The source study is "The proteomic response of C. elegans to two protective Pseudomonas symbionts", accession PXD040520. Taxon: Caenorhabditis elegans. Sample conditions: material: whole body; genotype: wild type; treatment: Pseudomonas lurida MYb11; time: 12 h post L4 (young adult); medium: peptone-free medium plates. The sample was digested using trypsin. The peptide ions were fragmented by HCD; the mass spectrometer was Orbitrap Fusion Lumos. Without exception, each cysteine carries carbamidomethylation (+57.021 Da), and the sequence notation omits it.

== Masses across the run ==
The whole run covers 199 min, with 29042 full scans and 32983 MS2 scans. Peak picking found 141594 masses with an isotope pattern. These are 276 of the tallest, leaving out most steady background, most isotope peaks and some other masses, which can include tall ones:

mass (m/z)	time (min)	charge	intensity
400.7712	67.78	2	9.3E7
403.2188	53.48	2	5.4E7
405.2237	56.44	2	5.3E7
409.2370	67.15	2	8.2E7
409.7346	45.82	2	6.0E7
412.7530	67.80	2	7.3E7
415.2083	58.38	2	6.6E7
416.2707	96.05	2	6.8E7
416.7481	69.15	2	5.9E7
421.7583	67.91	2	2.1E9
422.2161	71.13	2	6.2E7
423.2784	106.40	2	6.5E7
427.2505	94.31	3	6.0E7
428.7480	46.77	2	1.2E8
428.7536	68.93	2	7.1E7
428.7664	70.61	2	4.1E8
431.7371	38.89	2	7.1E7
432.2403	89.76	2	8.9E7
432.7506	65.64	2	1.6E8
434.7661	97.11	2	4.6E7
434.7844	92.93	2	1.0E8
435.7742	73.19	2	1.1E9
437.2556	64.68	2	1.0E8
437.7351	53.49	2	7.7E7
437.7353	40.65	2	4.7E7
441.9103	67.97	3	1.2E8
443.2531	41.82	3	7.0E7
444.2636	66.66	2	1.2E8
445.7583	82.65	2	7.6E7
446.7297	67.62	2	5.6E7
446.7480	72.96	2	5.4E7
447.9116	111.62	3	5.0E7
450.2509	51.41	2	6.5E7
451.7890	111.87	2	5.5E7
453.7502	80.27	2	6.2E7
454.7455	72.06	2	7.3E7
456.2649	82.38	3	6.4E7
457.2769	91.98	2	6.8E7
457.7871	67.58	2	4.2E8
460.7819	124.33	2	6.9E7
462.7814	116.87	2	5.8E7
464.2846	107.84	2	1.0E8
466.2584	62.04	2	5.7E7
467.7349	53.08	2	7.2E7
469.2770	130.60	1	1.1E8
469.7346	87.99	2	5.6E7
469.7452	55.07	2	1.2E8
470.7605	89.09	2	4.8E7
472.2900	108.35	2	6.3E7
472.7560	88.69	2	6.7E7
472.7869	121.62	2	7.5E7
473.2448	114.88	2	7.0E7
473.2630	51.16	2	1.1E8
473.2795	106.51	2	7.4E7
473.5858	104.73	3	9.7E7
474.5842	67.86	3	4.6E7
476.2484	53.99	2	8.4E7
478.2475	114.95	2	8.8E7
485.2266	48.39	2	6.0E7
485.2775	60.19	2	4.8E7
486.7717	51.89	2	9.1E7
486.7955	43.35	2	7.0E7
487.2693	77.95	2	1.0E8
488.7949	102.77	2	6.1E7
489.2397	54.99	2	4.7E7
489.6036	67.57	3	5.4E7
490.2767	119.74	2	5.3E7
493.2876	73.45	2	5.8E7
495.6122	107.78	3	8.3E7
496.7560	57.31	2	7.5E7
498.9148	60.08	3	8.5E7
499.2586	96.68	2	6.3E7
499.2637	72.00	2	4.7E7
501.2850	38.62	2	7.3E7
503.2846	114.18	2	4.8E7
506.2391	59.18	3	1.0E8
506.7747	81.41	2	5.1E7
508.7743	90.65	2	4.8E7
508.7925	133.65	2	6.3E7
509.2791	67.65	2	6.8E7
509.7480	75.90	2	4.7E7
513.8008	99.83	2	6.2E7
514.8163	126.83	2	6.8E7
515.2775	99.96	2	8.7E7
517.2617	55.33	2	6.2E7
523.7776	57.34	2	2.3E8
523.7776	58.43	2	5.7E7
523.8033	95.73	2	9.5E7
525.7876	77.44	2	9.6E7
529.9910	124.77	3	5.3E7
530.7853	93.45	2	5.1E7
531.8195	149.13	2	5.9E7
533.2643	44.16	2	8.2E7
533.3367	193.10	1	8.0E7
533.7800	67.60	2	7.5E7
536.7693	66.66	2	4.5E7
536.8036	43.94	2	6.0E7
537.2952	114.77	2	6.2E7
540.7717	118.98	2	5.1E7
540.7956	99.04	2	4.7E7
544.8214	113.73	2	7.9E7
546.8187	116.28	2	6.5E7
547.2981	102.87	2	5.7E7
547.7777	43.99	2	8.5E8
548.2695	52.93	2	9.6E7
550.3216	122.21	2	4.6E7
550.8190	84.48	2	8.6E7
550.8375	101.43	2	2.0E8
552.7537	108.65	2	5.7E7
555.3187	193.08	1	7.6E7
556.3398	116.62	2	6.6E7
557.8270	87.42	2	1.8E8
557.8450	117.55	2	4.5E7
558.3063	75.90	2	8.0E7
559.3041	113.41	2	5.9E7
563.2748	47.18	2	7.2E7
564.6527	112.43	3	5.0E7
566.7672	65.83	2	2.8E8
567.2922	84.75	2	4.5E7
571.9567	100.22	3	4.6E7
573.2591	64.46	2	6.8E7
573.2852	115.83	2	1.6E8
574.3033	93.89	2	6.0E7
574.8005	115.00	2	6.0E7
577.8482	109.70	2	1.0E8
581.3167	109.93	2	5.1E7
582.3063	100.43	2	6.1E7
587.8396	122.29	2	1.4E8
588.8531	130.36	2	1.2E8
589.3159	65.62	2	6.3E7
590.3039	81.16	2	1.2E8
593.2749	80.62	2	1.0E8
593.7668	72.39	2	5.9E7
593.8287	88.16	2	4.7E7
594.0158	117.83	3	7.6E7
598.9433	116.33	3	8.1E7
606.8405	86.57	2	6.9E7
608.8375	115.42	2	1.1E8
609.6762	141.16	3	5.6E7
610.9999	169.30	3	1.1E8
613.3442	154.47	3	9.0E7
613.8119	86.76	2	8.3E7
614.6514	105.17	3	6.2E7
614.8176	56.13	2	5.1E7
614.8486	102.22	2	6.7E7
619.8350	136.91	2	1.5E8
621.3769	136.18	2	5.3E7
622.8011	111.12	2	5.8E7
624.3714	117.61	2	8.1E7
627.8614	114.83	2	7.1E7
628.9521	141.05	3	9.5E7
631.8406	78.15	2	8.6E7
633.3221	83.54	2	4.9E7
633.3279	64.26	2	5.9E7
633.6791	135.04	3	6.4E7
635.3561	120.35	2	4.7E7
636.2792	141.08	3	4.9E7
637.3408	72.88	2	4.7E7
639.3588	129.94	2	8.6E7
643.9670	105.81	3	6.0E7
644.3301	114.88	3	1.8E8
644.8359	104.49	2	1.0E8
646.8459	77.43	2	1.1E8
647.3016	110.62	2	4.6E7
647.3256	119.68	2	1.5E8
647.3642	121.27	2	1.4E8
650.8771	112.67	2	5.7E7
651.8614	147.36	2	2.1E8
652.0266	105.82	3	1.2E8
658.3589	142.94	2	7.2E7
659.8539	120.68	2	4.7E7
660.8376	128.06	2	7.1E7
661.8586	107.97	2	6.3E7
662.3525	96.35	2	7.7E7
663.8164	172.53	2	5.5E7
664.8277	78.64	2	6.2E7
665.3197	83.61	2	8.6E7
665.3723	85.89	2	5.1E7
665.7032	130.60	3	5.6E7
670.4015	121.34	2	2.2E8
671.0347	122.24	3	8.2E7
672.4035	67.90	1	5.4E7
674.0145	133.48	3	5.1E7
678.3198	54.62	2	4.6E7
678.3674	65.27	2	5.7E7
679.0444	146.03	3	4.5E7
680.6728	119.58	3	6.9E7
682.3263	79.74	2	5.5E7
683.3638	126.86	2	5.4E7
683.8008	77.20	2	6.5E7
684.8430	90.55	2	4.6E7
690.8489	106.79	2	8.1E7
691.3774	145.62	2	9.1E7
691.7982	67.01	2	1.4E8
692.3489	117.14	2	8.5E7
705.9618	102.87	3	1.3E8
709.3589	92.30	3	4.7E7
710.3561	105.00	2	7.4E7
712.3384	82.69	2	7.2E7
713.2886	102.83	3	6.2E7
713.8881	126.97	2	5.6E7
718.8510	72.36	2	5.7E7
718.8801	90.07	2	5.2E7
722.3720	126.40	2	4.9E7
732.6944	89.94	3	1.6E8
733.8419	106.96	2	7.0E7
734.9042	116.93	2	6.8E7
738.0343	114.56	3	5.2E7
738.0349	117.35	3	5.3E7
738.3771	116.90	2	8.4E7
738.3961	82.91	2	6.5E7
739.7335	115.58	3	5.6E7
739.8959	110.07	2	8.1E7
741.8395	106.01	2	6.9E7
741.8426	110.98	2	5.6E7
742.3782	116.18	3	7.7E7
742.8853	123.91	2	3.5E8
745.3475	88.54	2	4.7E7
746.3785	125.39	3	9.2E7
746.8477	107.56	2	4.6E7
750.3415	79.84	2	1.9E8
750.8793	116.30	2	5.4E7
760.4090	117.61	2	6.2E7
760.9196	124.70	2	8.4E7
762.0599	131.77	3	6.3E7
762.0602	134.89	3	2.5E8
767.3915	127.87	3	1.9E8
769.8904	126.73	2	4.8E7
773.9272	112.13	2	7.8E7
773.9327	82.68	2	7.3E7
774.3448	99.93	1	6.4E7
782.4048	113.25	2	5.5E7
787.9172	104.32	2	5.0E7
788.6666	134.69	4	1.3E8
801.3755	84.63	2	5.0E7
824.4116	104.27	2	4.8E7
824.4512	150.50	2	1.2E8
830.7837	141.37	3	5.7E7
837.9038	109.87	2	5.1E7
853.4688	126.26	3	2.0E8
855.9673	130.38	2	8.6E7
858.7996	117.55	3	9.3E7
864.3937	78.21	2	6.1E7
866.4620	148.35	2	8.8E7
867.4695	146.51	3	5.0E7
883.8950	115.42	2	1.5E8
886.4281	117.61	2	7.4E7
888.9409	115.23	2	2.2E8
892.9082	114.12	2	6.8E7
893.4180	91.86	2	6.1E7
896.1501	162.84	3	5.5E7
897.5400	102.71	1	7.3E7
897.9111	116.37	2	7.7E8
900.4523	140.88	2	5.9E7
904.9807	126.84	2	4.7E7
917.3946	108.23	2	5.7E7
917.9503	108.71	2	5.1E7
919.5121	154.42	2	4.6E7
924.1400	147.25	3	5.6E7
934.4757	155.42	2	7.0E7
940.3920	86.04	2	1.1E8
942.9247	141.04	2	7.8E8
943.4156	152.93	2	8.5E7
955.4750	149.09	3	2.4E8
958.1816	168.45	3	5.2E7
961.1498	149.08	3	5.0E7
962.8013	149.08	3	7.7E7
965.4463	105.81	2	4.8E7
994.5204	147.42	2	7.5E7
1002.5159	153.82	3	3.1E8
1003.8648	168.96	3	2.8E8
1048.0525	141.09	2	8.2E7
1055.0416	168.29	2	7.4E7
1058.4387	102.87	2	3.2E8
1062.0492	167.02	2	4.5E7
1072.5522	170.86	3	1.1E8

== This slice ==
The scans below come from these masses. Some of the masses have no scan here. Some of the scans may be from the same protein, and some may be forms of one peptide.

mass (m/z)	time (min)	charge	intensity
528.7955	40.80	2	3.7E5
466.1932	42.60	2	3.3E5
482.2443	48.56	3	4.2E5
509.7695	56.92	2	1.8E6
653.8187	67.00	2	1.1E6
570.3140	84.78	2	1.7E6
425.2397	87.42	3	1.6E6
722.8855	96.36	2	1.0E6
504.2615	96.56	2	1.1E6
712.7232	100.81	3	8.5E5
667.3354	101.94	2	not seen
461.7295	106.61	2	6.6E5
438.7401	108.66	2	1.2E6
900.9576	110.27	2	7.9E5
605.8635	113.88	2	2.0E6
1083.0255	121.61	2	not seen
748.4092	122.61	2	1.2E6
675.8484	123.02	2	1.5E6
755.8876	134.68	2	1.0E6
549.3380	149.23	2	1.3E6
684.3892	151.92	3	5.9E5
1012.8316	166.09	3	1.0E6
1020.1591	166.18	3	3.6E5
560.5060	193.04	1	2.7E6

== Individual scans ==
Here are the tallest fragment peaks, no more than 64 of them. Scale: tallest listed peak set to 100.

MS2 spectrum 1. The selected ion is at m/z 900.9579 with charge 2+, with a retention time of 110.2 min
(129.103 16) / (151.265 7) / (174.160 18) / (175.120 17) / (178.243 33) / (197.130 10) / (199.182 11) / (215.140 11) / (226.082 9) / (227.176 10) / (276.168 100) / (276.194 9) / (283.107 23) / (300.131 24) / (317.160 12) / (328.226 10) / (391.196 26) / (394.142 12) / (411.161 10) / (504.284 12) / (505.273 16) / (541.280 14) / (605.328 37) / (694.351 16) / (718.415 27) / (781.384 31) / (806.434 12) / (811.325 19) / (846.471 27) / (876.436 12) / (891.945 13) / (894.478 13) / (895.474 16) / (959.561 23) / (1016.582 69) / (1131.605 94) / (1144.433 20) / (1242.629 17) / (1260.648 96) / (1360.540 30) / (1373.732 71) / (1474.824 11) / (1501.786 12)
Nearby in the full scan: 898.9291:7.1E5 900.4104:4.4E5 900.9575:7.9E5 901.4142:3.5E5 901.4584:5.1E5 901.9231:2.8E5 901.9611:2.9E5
Proposed sequence: GNQQLEN[Deamidated]GIQLTIDTR
How sure: near certain
Next best: n/a
Ion assignments: [(175.120, "y1"), (197.130, "int. LT-H2O"), (215.140, "int. LT"), (276.168, "y2"), (283.107, "b3-NH3"), (300.131, "b3"), (328.226, "int. LTI"), (391.196, "y3"), (411.161, "b4-NH3"), (504.284, "y4"), (541.280, "b5"), (605.328, "y5"), (718.415, "y6"), (846.471, "y7"), (959.561, "y8"), (1016.582, "y9"), (1131.605, "y10"), (1242.629, "y11-H2O"), (1260.648, "y11"), (1373.732, "y12"), (1501.786, "y13")]

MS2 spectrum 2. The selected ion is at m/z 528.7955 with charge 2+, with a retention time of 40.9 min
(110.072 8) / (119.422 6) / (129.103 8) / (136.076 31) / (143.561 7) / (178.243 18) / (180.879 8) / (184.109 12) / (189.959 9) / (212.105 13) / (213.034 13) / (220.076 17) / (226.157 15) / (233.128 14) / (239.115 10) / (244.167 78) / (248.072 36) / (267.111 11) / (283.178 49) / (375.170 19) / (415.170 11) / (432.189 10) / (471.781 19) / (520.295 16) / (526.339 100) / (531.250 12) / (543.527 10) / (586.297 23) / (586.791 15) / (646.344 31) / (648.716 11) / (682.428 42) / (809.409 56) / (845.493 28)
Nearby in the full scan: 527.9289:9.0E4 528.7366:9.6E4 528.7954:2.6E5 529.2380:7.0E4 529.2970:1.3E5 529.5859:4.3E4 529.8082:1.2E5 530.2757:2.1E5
Proposed sequence: NPYGVPGKPK
How sure: near certain
Next best: n/a
Ion assignments: [(129.103, "y1-H2O"), (136.076, "Y immonium"), (184.109, "a2"), (212.105, "b2"), (226.157, "y2-H2O"), (244.167, "y2"), (283.178, "int. PGK"), (375.170, "b3"), (415.170, "b4-NH3"), (432.189, "b4"), (471.781, "y9++"), (520.295, "precursor-NH3++"), (526.339, "y5"), (531.250, "b5"), (682.428, "y7"), (845.493, "y8")]

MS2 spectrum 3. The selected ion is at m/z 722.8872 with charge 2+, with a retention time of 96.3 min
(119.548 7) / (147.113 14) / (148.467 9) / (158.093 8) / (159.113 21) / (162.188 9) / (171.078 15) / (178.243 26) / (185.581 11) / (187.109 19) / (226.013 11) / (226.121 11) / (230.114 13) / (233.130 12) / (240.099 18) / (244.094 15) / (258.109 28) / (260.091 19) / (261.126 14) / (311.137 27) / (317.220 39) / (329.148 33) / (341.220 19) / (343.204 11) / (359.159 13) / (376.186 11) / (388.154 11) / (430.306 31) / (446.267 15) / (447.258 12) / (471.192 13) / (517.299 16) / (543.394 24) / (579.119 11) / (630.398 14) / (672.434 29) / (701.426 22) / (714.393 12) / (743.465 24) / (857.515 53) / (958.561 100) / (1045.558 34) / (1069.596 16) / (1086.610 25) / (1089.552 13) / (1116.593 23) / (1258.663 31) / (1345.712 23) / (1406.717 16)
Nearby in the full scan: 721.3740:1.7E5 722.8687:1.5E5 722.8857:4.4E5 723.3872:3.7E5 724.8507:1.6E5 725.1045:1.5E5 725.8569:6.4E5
Proposed sequence: VSGDQTNAEILGLK
How sure: near certain
Next best: n/a
Ion assignments: [(147.113, "y1"), (159.113, "a2"), (187.109, "b2"), (226.121, "b3-H2O"), (230.114, "int. QT"), (244.094, "int. DQ"), (260.091, "int. SGD"), (317.220, "y3"), (359.159, "b4"), (430.306, "y4"), (543.394, "y5"), (672.434, "y6"), (743.465, "y7"), (857.515, "y8"), (958.561, "y9"), (1069.596, "y10-NH3"), (1086.610, "y10"), (1258.663, "y12"), (1345.712, "y13")]

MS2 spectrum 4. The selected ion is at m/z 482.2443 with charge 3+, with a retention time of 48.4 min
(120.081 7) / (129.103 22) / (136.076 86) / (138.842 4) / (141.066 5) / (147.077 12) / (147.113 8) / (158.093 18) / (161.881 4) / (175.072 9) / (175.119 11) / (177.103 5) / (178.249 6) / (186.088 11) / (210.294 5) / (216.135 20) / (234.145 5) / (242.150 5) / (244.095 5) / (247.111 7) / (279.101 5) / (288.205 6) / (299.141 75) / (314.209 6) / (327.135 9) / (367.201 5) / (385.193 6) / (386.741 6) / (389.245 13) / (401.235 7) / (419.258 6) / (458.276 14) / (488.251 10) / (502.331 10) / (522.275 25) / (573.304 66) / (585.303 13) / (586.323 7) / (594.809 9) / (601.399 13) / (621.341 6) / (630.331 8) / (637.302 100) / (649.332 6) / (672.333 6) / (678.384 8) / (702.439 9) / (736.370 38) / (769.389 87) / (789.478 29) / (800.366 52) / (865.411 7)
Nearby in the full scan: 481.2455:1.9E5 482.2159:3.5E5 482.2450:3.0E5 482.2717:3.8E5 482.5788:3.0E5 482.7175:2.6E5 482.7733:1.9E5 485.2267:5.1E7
Proposed sequence: NAAGFSKPSPPSER
How sure: near certain
Next best: n/a
Ion assignments: [(120.081, "F immonium"), (158.093, "a2"), (175.119, "y1"), (186.088, "b2"), (385.193, "y7++"), (488.251, "y4"), (585.303, "y5"), (594.809, "y11++"), (630.331, "y12++"), (672.333, "y6"), (769.389, "y7")]

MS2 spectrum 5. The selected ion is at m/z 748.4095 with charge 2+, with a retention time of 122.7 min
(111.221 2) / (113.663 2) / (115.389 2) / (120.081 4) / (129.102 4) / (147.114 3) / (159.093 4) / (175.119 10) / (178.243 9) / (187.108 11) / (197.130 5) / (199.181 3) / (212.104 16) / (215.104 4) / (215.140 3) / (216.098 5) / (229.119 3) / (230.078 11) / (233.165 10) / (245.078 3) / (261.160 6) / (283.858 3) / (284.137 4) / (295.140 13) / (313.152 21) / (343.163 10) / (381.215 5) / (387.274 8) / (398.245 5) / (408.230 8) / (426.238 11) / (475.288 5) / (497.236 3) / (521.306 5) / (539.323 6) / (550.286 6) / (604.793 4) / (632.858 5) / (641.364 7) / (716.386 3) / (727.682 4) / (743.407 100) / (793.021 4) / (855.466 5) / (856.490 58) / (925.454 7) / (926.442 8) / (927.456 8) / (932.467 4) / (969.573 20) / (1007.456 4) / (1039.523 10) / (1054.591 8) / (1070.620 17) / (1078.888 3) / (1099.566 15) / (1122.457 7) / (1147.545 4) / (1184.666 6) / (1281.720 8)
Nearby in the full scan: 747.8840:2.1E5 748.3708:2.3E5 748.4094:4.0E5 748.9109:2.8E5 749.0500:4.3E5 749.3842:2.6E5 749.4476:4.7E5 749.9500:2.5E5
Proposed sequence: DVPNTILPSGDLVR
How sure: near certain
Next best: n/a
Ion assignments: [(175.119, "y1"), (187.108, "a2"), (197.130, "int. VP"), (212.104, "int. PN"), (215.104, "b2"), (215.140, "int. TI"), (216.098, "int. NT"), (229.119, "int. DL"), (295.140, "int. PNT-H2O"), (313.152, "int. PNT"), (387.274, "y3"), (426.238, "int. PNTI"), (539.323, "int. PNTIL"), (641.364, "y12++"), (743.407, "y7"), (856.490, "y8"), (969.573, "y9"), (1070.620, "y10"), (1184.666, "y11"), (1281.720, "y12")]

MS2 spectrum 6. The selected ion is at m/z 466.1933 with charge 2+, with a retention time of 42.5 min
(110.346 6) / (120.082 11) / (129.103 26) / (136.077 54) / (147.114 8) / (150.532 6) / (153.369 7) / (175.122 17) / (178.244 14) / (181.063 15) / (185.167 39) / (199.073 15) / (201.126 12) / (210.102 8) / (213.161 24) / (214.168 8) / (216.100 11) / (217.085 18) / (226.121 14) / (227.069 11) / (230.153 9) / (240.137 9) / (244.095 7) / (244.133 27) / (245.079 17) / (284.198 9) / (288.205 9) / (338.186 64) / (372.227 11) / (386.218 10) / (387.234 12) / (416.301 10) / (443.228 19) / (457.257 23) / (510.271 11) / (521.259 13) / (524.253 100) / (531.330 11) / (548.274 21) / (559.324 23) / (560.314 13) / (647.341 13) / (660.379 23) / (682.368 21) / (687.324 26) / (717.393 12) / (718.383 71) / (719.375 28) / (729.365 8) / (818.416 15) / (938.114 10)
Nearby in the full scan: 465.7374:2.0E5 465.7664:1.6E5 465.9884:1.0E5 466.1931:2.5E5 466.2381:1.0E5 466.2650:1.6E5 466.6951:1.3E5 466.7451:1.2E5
Proposed sequence: EDYGEYR
How sure: very likely
Next best: n/a
Ion assignments: [(136.077, "Y immonium"), (175.122, "y1"), (217.085, "a2"), (227.069, "b2-H2O"), (245.079, "b2"), (338.186, "y2"), (524.253, "y4")]

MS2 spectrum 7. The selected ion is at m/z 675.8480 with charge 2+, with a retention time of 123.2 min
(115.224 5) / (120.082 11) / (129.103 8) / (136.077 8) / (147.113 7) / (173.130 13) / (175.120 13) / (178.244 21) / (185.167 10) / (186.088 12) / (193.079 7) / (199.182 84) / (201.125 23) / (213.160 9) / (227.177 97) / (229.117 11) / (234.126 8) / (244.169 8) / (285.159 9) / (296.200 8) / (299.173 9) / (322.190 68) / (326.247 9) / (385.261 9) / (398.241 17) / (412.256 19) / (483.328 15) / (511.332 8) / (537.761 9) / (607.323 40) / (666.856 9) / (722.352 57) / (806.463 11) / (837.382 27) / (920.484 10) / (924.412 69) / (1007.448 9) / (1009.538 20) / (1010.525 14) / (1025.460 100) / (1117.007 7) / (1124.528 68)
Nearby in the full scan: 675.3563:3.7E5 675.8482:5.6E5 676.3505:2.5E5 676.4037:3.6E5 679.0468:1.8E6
Proposed sequence: LLVTSDN[Deamidated]GLDFR
How sure: near certain
Next best: n/a
Ion assignments: [(120.082, "F immonium"), (173.130, "int. VT-CO"), (175.120, "y1"), (185.167, "int. LV-CO"), (199.182, "a2"), (201.125, "int. VT"), (213.160, "int. LV"), (227.177, "b2"), (322.190, "y2"), (326.247, "b3"), (607.323, "y5"), (722.352, "y6"), (837.382, "y7"), (924.412, "y8"), (1007.448, "y9-H2O"), (1025.460, "y9"), (1124.528, "y10")]

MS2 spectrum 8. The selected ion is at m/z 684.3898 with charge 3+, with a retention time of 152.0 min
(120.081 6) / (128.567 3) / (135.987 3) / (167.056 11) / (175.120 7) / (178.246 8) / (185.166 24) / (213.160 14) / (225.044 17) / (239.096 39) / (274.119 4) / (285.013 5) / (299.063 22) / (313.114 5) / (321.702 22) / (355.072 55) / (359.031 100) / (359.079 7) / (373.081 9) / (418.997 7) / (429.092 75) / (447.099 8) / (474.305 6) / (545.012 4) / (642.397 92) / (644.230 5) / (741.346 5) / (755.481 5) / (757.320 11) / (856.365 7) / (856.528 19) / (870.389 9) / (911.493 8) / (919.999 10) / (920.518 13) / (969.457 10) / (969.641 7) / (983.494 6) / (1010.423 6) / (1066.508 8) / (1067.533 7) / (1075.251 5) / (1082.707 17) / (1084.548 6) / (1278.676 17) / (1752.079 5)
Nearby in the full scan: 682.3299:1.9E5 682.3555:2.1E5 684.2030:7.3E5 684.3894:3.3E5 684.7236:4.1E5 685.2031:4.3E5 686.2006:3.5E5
Proposed sequence: IVEFDDHILITIPALSVR
How sure: very likely
Next best: n/a
Ion assignments: [(120.081, "F immonium"), (175.120, "y1"), (185.166, "a2"), (213.160, "b2"), (321.702, "y6++"), (474.305, "y4"), (642.397, "y6"), (755.481, "y7"), (856.528, "y8"), (911.493, "y16-NH3++"), (1082.707, "y10"), (1278.676, "b11-H2O")]

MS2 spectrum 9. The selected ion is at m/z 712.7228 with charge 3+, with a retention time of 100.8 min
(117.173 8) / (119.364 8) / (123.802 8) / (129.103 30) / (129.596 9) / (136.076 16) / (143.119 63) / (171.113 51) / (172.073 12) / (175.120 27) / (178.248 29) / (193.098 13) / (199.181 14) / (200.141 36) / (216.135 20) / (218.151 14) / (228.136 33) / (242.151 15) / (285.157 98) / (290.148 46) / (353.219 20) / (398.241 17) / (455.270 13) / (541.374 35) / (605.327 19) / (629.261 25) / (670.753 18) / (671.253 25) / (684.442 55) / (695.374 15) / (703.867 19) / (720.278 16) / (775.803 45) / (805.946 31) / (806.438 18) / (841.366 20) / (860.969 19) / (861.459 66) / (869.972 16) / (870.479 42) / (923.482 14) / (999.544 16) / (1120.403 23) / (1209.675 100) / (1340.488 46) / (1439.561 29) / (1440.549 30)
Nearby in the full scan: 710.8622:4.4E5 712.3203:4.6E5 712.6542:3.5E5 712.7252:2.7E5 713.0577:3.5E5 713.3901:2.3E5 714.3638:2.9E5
Proposed sequence: AVNLQGESKPLEAEEPIIAK
How sure: very likely
Next best: n/a
Ion assignments: [(129.103, "y1-H2O"), (143.119, "a2"), (171.113, "b2"), (200.141, "y2-H2O"), (216.135, "int. SK"), (218.151, "y2"), (242.151, "int. LQ"), (285.157, "b3"), (398.241, "b4"), (541.374, "y5"), (805.946, "y15++"), (860.969, "y16-H2O++"), (861.459, "y16-NH3++"), (869.972, "y16++"), (999.544, "y9"), (1209.675, "y11")]
Likely interfering peptide: AVGNLIQVGYDTCDHSDDR [z=3] - y1 175.120, b3 228.136, y2 290.148, y9 1120.403, y11 1340.488, y12 1439.561

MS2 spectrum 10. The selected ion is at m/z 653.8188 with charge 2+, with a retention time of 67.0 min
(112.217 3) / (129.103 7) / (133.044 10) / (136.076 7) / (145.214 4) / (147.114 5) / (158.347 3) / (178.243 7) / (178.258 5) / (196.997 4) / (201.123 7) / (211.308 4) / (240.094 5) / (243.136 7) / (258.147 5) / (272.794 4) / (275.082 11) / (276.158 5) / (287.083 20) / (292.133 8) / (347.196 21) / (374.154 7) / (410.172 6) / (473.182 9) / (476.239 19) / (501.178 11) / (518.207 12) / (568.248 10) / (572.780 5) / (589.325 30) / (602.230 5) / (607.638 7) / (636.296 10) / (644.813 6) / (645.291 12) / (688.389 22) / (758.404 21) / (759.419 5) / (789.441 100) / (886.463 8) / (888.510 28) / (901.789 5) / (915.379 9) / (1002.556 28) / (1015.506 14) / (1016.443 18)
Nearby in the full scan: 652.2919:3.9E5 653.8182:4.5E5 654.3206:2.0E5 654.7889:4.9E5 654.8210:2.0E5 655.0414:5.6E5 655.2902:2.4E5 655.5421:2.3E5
Proposed sequence: GSCNVTVLEAEK
How sure: near certain
Next best: n/a
Ion assignments: [(129.103, "y1-H2O"), (133.044, "C(cam) immonium"), (147.114, "y1"), (201.123, "int. VT"), (243.136, "int. LE"), (258.147, "y2-H2O"), (275.082, "int. CN"), (276.158, "y2"), (287.083, "b3-H2O"), (347.196, "y3"), (374.154, "int. CNV"), (476.239, "y4"), (501.178, "b5-NH3"), (518.207, "b5"), (589.325, "y5"), (602.230, "b6-NH3"), (644.813, "precursor-H2O++"), (688.389, "y6"), (789.441, "y7"), (888.510, "y8"), (1002.556, "y9")]

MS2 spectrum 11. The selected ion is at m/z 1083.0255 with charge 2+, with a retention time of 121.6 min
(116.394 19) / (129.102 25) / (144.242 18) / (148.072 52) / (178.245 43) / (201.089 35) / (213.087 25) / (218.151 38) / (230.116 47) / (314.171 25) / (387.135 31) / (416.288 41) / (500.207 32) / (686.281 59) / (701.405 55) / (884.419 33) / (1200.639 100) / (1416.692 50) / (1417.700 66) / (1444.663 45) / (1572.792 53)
Proposed sequence: AETQYGVSEPCELADVVVAK
How sure: very likely
Next best: n/a
Ion assignments: [(129.102, "y1-H2O"), (201.089, "b2"), (218.151, "y2"), (314.171, "int. ELA"), (387.135, "int. EPC"), (416.288, "y4"), (686.281, "int. PCELAD"), (1200.639, "y11"), (1416.692, "y13"), (1417.700, "y13 M+1"), (1572.792, "y15")]

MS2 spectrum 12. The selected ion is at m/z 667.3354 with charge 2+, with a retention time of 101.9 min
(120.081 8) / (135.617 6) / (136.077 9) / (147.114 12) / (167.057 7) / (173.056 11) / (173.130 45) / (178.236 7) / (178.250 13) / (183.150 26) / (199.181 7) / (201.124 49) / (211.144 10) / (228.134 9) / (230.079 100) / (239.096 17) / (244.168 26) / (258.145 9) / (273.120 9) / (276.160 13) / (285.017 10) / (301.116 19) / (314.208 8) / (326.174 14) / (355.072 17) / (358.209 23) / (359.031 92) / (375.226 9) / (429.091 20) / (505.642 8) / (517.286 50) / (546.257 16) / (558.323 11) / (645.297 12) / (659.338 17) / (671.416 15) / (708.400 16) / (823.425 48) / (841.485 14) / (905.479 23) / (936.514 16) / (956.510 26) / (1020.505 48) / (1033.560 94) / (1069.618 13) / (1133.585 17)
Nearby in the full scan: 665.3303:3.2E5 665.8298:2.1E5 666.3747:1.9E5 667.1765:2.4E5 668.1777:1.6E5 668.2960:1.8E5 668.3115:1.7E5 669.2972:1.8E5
Proposed sequence: DGGAPIDGYIVEK
How sure: near certain
Next best: n/a
Ion assignments: [(136.077, "Y immonium"), (147.114, "y1"), (173.056, "b2"), (230.079, "b3"), (258.145, "y2-H2O"), (273.120, "a4"), (276.160, "y2"), (301.116, "b4"), (326.174, "int. PID"), (375.226, "y3"), (517.286, "y9++"), (546.257, "int. PIDGY"), (708.400, "y6"), (823.425, "y7"), (936.514, "y8"), (1033.560, "y9")]
Likely interfering peptide: SLIDSM[Oxidation]LTVNPK [z=2] - b2 201.124, y2 244.168, b3 314.208, y3 358.209, y6 671.416, y8 905.479, y9 1020.505

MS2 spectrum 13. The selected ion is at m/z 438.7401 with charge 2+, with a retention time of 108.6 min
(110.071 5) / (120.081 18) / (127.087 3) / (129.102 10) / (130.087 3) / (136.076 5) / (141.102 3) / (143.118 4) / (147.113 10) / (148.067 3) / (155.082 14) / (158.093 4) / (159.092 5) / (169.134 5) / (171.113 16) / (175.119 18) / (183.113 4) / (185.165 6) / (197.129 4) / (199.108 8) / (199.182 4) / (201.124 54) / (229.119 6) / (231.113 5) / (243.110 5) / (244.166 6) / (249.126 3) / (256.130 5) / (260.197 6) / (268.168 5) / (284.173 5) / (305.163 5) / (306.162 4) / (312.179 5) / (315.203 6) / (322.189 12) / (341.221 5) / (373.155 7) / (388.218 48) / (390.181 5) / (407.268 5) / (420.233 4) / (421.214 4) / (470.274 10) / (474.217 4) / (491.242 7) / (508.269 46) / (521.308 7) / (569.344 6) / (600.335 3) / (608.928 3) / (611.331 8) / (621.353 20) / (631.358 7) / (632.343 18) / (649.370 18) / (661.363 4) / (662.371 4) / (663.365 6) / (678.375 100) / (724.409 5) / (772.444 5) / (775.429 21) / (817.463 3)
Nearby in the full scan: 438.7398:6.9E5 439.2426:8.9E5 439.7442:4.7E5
Proposed sequence: TPGIWFR
How sure: near certain
Next best: n/a
Ion assignments: [(120.081, "F immonium"), (127.087, "int. PG-CO"), (155.082, "int. PG"), (158.093, "y1-NH3"), (159.092, "W immonium"), (171.113, "a2"), (175.119, "y1"), (199.108, "b2"), (256.130, "b3"), (268.168, "int. PGI"), (305.163, "y2-NH3"), (322.189, "y2"), (388.218, "y6++"), (491.242, "y3-NH3"), (508.269, "y3"), (621.353, "y4"), (678.375, "y5"), (775.429, "y6")]

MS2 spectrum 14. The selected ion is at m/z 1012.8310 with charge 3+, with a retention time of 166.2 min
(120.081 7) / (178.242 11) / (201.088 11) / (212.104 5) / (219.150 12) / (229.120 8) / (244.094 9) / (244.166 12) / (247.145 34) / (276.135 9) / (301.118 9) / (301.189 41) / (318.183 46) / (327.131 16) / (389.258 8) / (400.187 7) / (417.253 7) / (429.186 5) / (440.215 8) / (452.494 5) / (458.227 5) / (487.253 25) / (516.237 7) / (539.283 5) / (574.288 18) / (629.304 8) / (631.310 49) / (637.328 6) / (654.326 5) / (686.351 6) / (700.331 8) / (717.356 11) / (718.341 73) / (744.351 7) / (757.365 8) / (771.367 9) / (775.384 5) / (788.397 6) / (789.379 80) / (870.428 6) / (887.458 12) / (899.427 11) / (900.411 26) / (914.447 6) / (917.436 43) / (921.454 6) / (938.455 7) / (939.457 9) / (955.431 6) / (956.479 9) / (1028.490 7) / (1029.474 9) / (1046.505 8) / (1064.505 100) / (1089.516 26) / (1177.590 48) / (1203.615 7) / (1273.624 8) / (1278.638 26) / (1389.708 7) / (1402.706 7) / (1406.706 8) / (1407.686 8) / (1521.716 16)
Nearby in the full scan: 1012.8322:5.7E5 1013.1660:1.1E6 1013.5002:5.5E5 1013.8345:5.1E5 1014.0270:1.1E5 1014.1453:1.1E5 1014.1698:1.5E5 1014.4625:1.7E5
Proposed sequence: VFAVNDAGLSDLAELDQTLFQASGSGEGPK
How sure: near certain
Next best: n/a
Ion assignments: [(120.081, "F immonium"), (201.088, "int. AE"), (219.150, "a2"), (229.120, "int. DL"), (244.094, "int. DQ"), (244.166, "y2"), (247.145, "b2"), (276.135, "int. FQ"), (301.118, "int. NDA"), (301.189, "y3"), (318.183, "b3"), (389.258, "a4"), (400.187, "int. AVND"), (417.253, "b4"), (458.227, "int. LDQT"), (487.253, "y5"), (574.288, "y6"), (629.304, "b6-NH3"), (631.310, "y7"), (700.331, "b7-NH3"), (717.356, "b7"), (718.341, "y8"), (757.365, "b8-NH3"), (771.367, "y9-H2O"), (789.379, "y9"), (870.428, "b9-NH3"), (887.458, "b9"), (899.427, "y10-H2O"), (900.411, "y10-NH3"), (917.436, "y10"), (956.479, "b10-H2O"), (1046.505, "y11-H2O"), (1064.505, "y11"), (1089.516, "b11"), (1177.590, "y12"), (1278.638, "y13"), (1402.706, "b14"), (1406.706, "y14"), (1521.716, "y15")]

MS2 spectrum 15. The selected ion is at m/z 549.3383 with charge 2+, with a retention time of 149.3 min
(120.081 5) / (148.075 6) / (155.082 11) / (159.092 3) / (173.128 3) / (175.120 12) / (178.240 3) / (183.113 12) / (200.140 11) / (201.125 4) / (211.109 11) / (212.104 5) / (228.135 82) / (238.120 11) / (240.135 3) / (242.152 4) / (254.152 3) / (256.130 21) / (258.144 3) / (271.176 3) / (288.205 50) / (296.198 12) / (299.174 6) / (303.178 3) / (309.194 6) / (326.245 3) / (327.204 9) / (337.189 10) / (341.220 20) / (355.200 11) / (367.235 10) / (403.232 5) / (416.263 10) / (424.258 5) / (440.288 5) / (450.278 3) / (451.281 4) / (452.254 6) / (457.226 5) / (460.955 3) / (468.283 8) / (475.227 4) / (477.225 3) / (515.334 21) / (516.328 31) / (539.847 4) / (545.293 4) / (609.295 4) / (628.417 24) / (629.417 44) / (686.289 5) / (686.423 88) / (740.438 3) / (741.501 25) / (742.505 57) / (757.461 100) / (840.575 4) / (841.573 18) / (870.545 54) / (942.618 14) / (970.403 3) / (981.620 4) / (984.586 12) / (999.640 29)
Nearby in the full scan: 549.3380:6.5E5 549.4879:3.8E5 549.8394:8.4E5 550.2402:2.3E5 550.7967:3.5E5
Proposed sequence: LNLAGLLDLR
How sure: near certain
Next best: n/a
Ion assignments: [(175.120, "y1"), (200.140, "a2"), (211.109, "b2-NH3"), (228.135, "b2"), (242.152, "int. LAG"), (271.176, "y2-NH3"), (288.205, "y2"), (299.174, "int. NLA"), (341.220, "b3"), (403.232, "y3"), (452.254, "b5-NH3"), (686.423, "y6"), (740.438, "y7-NH3"), (757.461, "y7"), (870.545, "y8"), (984.586, "y9")]

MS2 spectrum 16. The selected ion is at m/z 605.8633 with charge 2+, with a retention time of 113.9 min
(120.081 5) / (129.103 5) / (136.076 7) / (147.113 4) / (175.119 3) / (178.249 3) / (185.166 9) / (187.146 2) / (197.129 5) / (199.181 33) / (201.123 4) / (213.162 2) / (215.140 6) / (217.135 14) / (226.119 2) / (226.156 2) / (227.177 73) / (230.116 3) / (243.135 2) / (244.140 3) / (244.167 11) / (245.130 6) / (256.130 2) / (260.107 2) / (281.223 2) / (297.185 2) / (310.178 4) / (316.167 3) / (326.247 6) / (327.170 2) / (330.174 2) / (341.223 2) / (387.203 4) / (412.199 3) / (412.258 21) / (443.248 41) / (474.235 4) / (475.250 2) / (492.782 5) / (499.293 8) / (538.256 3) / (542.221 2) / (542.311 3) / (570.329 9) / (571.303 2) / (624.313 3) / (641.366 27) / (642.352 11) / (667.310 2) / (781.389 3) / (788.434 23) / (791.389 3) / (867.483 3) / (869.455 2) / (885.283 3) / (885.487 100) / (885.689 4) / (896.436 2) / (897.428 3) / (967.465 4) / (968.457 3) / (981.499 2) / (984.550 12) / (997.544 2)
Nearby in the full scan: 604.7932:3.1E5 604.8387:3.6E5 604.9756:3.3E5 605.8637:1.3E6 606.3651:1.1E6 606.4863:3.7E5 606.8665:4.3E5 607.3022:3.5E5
Proposed sequence: ILVPFAASPAPK
How sure: near certain
Next best: n/a
Ion assignments: [(120.081, "F immonium"), (129.103, "y1-H2O"), (147.113, "y1"), (185.166, "int. LV-CO"), (197.129, "int. VP"), (199.181, "a2"), (213.162, "int. LV"), (217.135, "int. PF-CO"), (226.156, "y2-H2O"), (227.177, "b2"), (230.116, "int. AAS"), (244.167, "y2"), (245.130, "int. PF"), (256.130, "int. ASP"), (316.167, "int. PFA"), (326.247, "b3"), (327.170, "int. AASP"), (387.203, "int. PFAA"), (412.258, "y4"), (443.248, "y9++"), (474.235, "int. PFAAS"), (492.782, "y10++"), (499.293, "y5"), (570.329, "y6"), (641.366, "y7"), (788.434, "y8"), (867.483, "y9-H2O"), (885.487, "y9"), (984.550, "y10")]

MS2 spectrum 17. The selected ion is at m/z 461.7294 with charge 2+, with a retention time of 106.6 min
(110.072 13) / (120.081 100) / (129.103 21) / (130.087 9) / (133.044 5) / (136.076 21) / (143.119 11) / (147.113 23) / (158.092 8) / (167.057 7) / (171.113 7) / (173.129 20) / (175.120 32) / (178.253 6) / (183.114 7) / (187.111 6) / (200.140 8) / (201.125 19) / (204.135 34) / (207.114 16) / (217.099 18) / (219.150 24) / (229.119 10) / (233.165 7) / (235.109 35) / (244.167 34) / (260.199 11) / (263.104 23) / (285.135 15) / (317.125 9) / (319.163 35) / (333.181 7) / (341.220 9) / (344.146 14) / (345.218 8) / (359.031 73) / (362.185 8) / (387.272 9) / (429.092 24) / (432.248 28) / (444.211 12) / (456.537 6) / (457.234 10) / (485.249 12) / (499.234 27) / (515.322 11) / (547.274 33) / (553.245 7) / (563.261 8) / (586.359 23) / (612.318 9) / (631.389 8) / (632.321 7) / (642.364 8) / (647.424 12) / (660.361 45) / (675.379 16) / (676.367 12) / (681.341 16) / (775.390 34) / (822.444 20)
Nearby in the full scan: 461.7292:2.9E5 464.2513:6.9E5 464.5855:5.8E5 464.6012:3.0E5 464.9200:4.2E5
Proposed sequence: FDLDLDGK
How sure: near certain
Next best: n/a
Ion assignments: [(120.081, "F immonium"), (129.103, "y1-H2O"), (130.087, "y1-NH3"), (147.113, "y1"), (187.111, "y2-NH3"), (204.135, "y2"), (235.109, "a2"), (263.104, "b2"), (319.163, "y3"), (344.146, "int. DLD"), (432.248, "y4"), (457.234, "int. DLDL"), (547.274, "y5"), (660.361, "y6"), (775.390, "y7")]

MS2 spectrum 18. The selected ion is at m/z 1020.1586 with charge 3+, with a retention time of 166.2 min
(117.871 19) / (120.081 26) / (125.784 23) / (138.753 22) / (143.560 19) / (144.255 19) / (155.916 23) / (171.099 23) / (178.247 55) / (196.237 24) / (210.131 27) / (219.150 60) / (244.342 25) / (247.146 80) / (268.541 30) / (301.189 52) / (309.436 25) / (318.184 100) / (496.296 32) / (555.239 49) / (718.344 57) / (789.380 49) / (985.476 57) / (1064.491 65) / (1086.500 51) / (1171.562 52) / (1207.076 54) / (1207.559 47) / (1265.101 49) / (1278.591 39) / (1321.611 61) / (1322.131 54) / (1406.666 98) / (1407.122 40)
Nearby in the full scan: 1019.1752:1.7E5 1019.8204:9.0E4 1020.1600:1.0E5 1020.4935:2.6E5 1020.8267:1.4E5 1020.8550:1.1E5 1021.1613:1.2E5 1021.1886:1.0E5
Proposed sequence: VFAVNDAGLSDLAELDQTLFQASGSGEGPK plus a sodium ion in place of a proton (+21.982 Da), site not determined
How sure: toss-up
Next best: n/a
Ion assignments: [(120.081, "F immonium"), (219.150, "a2"), (247.146, "b2"), (301.189, "y3"), (318.184, "b3"), (718.344, "y8"), (789.380, "y9"), (985.476, "y19++"), (1064.491, "y11"), (1086.500, "y21++"), (1171.562, "y23++"), (1207.076, "y24++"), (1321.611, "y26++"), (1406.666, "y14")]

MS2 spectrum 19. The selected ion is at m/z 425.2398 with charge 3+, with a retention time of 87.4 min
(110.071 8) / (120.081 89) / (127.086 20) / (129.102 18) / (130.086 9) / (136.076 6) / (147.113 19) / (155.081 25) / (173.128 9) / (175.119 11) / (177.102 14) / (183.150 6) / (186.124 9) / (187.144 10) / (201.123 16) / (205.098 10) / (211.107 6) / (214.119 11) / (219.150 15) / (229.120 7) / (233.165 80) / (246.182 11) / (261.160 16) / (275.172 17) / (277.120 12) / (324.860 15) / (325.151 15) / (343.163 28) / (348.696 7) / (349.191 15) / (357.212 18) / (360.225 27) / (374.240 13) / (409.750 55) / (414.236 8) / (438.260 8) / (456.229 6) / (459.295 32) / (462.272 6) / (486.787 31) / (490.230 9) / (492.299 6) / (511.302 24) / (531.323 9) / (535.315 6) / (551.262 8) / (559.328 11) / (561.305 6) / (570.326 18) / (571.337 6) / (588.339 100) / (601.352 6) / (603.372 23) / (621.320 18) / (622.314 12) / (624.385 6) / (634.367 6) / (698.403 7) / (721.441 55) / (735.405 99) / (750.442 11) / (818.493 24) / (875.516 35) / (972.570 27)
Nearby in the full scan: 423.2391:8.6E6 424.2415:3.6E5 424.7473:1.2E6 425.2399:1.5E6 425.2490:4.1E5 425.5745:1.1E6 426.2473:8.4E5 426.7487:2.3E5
Proposed sequence: FGPPGPPIHVGAK
How sure: near certain
Next best: n/a
Ion assignments: [(110.071, "H immonium"), (120.081, "F immonium"), (129.102, "y1-H2O"), (130.086, "y1-NH3"), (147.113, "y1"), (177.102, "a2"), (201.123, "y2-NH3"), (205.098, "b2"), (275.172, "y3"), (324.860, "y10+++"), (349.191, "int. PPGP"), (357.212, "y4-NH3"), (374.240, "y4"), (409.750, "y8++"), (438.260, "y9++"), (456.229, "b5"), (462.272, "int. PGPPI"), (486.787, "y10++"), (511.302, "y5"), (535.315, "y11++"), (559.328, "int. PPGPPI"), (601.352, "int. PPIHVG"), (624.385, "y6"), (721.441, "y7"), (818.493, "y8"), (875.516, "y9"), (972.570, "y10")]

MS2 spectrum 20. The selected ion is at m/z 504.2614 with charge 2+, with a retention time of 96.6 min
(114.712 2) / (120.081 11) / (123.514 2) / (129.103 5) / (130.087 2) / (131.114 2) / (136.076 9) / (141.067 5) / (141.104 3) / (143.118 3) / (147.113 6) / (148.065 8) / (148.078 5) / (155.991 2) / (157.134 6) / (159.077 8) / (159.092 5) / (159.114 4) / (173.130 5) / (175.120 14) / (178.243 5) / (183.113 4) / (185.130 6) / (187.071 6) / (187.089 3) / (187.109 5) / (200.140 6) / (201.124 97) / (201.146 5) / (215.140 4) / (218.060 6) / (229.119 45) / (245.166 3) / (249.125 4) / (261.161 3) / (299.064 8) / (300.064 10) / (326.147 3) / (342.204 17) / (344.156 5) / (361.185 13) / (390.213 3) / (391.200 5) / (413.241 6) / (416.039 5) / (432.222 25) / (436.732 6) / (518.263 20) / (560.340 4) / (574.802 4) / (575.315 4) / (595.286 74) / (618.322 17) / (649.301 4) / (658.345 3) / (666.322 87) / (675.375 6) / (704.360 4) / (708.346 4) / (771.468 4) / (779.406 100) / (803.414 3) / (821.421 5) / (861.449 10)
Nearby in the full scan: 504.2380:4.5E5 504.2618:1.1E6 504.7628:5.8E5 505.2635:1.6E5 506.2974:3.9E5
Proposed sequence: DILAYAGER
How sure: near certain
Next best: n/a
Ion assignments: [(136.076, "Y immonium"), (157.134, "int. LA-CO"), (159.077, "int. GE-CO"), (175.120, "y1"), (185.130, "int. LA"), (187.071, "int. GE"), (201.124, "a2"), (229.119, "b2"), (342.204, "b3"), (344.156, "y3-NH3"), (361.185, "y3"), (413.241, "b4"), (432.222, "y4"), (595.286, "y5"), (649.301, "y6-NH3"), (666.322, "y6"), (704.360, "b7"), (779.406, "y7")]

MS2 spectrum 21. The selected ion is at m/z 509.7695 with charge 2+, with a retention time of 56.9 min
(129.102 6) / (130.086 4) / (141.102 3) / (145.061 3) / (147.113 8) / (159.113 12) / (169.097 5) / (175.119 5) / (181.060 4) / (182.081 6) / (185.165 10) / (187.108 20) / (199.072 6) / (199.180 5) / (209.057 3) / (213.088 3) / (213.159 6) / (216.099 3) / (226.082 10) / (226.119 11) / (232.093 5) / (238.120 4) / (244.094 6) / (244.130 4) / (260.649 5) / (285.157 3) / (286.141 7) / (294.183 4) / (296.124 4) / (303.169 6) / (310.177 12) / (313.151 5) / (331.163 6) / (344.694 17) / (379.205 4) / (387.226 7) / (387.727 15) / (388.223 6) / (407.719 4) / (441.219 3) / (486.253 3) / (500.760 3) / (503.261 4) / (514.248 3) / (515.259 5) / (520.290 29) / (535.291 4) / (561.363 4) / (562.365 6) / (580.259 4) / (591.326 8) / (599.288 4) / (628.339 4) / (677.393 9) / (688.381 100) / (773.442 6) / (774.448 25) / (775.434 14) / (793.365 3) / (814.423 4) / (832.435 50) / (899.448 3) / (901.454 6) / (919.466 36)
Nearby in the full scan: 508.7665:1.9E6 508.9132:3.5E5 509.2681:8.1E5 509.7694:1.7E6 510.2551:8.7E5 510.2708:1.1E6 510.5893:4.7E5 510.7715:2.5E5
Proposed sequence: VSGSPAPTFR
How sure: near certain
Next best: n/a
Ion assignments: [(145.061, "int. SG"), (159.113, "a2"), (169.097, "b2-H2O"), (175.119, "y1"), (187.108, "b2"), (226.119, "b3-H2O"), (232.093, "int. SGS"), (244.130, "b3"), (303.169, "a4"), (313.151, "b4-H2O"), (331.163, "b4"), (344.694, "y6++"), (379.205, "y7-H2O++"), (407.719, "y8-H2O++"), (503.261, "y4-NH3"), (520.290, "y4"), (591.326, "y5"), (688.381, "y6"), (814.423, "y8-H2O"), (832.435, "y8"), (901.454, "y9-H2O"), (919.466, "y9")]

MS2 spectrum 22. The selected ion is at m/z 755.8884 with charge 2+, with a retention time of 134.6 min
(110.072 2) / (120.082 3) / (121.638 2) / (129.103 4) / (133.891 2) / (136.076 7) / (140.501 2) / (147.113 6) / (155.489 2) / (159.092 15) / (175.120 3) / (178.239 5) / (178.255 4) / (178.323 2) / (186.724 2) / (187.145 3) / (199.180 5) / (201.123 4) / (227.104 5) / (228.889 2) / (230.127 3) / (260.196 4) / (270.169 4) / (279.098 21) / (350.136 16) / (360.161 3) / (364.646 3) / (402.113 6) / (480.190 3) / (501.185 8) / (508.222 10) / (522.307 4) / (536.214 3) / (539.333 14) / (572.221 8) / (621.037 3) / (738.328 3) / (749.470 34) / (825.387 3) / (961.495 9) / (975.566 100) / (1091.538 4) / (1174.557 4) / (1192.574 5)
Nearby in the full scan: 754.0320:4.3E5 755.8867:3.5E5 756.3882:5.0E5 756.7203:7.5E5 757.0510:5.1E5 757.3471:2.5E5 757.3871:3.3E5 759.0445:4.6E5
Proposed sequence: YDAWPEPLPPLGR
How sure: near certain
Next best: n/a
Ion assignments: [(136.076, "Y immonium"), (159.092, "W immonium"), (175.120, "y1"), (227.104, "int. PE"), (279.098, "b2"), (350.136, "b3"), (508.222, "a4"), (522.307, "y5-NH3"), (536.214, "b4"), (539.333, "y5"), (749.470, "y7"), (975.566, "y9")]

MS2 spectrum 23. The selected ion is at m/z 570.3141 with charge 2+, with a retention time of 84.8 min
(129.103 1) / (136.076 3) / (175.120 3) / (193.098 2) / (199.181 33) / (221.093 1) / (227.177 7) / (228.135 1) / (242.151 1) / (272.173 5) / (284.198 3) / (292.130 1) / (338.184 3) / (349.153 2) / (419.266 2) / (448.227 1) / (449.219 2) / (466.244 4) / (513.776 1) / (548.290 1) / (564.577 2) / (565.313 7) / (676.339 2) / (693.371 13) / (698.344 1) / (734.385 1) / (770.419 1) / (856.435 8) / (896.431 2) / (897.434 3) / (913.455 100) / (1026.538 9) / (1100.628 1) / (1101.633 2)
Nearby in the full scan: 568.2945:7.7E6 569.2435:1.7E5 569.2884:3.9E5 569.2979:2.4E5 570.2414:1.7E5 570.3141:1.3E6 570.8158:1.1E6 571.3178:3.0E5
Proposed sequence: IIGYQVQYR
How sure: near certain
Next best: n/a
Ion assignments: [(136.076, "Y immonium"), (175.120, "y1"), (193.098, "int. GY-CO"), (199.181, "a2"), (221.093, "int. GY"), (227.177, "b2"), (228.135, "int. QV"), (284.198, "b3"), (292.130, "int. YQ"), (338.184, "y2"), (349.153, "int. GYQ"), (449.219, "y3-NH3"), (466.244, "y3"), (513.776, "y8++"), (548.290, "y4-NH3"), (565.313, "y4"), (676.339, "y5-NH3"), (693.371, "y5"), (856.435, "y6"), (896.431, "y7-NH3"), (913.455, "y7"), (1026.538, "y8")]

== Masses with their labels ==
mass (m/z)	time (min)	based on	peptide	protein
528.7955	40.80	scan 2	NPYGVPGKPK	unc-22
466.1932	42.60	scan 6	EDYGEYR	unc-22
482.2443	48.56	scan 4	NAAGFSKPSPPSER	unc-22
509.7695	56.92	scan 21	VSGSPAPTFR	unc-22
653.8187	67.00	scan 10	GSCNVTVLEAEK	unc-22
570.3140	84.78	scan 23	IIGYQVQYR	unc-22
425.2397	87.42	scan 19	FGPPGPPIHVGAK	unc-22
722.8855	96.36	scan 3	VSGDQTNAEILGLK	unc-22
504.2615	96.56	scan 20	DILAYAGER	unc-22
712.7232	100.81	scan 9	AVNLQGESKPLEAEEPIIAK	unc-22
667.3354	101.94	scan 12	DGGAPIDGYIVEK	unc-22
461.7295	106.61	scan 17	FDLDLDGK	unc-22
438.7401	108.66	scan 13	TPGIWFR	unc-22
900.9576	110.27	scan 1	GNQQLEN[Deamidated]GIQLTIDTR	unc-22
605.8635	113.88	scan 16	ILVPFAASPAPK	unc-22
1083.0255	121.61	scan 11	AETQYGVSEPCELADVVVAK	unc-22
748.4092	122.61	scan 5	DVPNTILPSGDLVR	unc-22
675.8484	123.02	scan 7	LLVTSDN[Deamidated]GLDFR	unc-22
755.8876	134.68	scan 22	YDAWPEPLPPLGR	unc-22
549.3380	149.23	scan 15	LNLAGLLDLR	unc-22
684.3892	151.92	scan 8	IVEFDDHILITIPALSVR	unc-22
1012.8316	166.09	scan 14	VFAVNDAGLSDLAELDQTLFQASGSGEGPK	unc-22
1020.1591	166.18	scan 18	VFAVNDAGLSDLAELDQTLFQASGSGEGPK, carrying a sodium ion in place of a proton (+21.982 Da) at an undetermined site (only a guess)	unc-22, if the peptide is right
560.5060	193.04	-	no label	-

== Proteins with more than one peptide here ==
- Scans 1, 2, 3, 4, 5, 6, 7, 8, 9, 10, 11, 12, 13, 14, 15, 16, 17, 19, 20, 21, 22 and 23: 22 peptides of Twitchin (unc-22, Q23551). These scans cover residues 1003-1012, 1069-1080, 1431-1437, 1483-1494, 1689-1698, 2128-2143, 2338-2351, 3859-3868, 4026-4045, 4447-4454, 4763-4775, 5143-5151, 5154-5165, 5306-5325, 5361-5369, 5408-5421, 5428-5440, 5631-5644, 5675-5692, 5895-5924, 6084-6090 and 6544-6556 of its 7158 residues. Scan 18 may belong here too.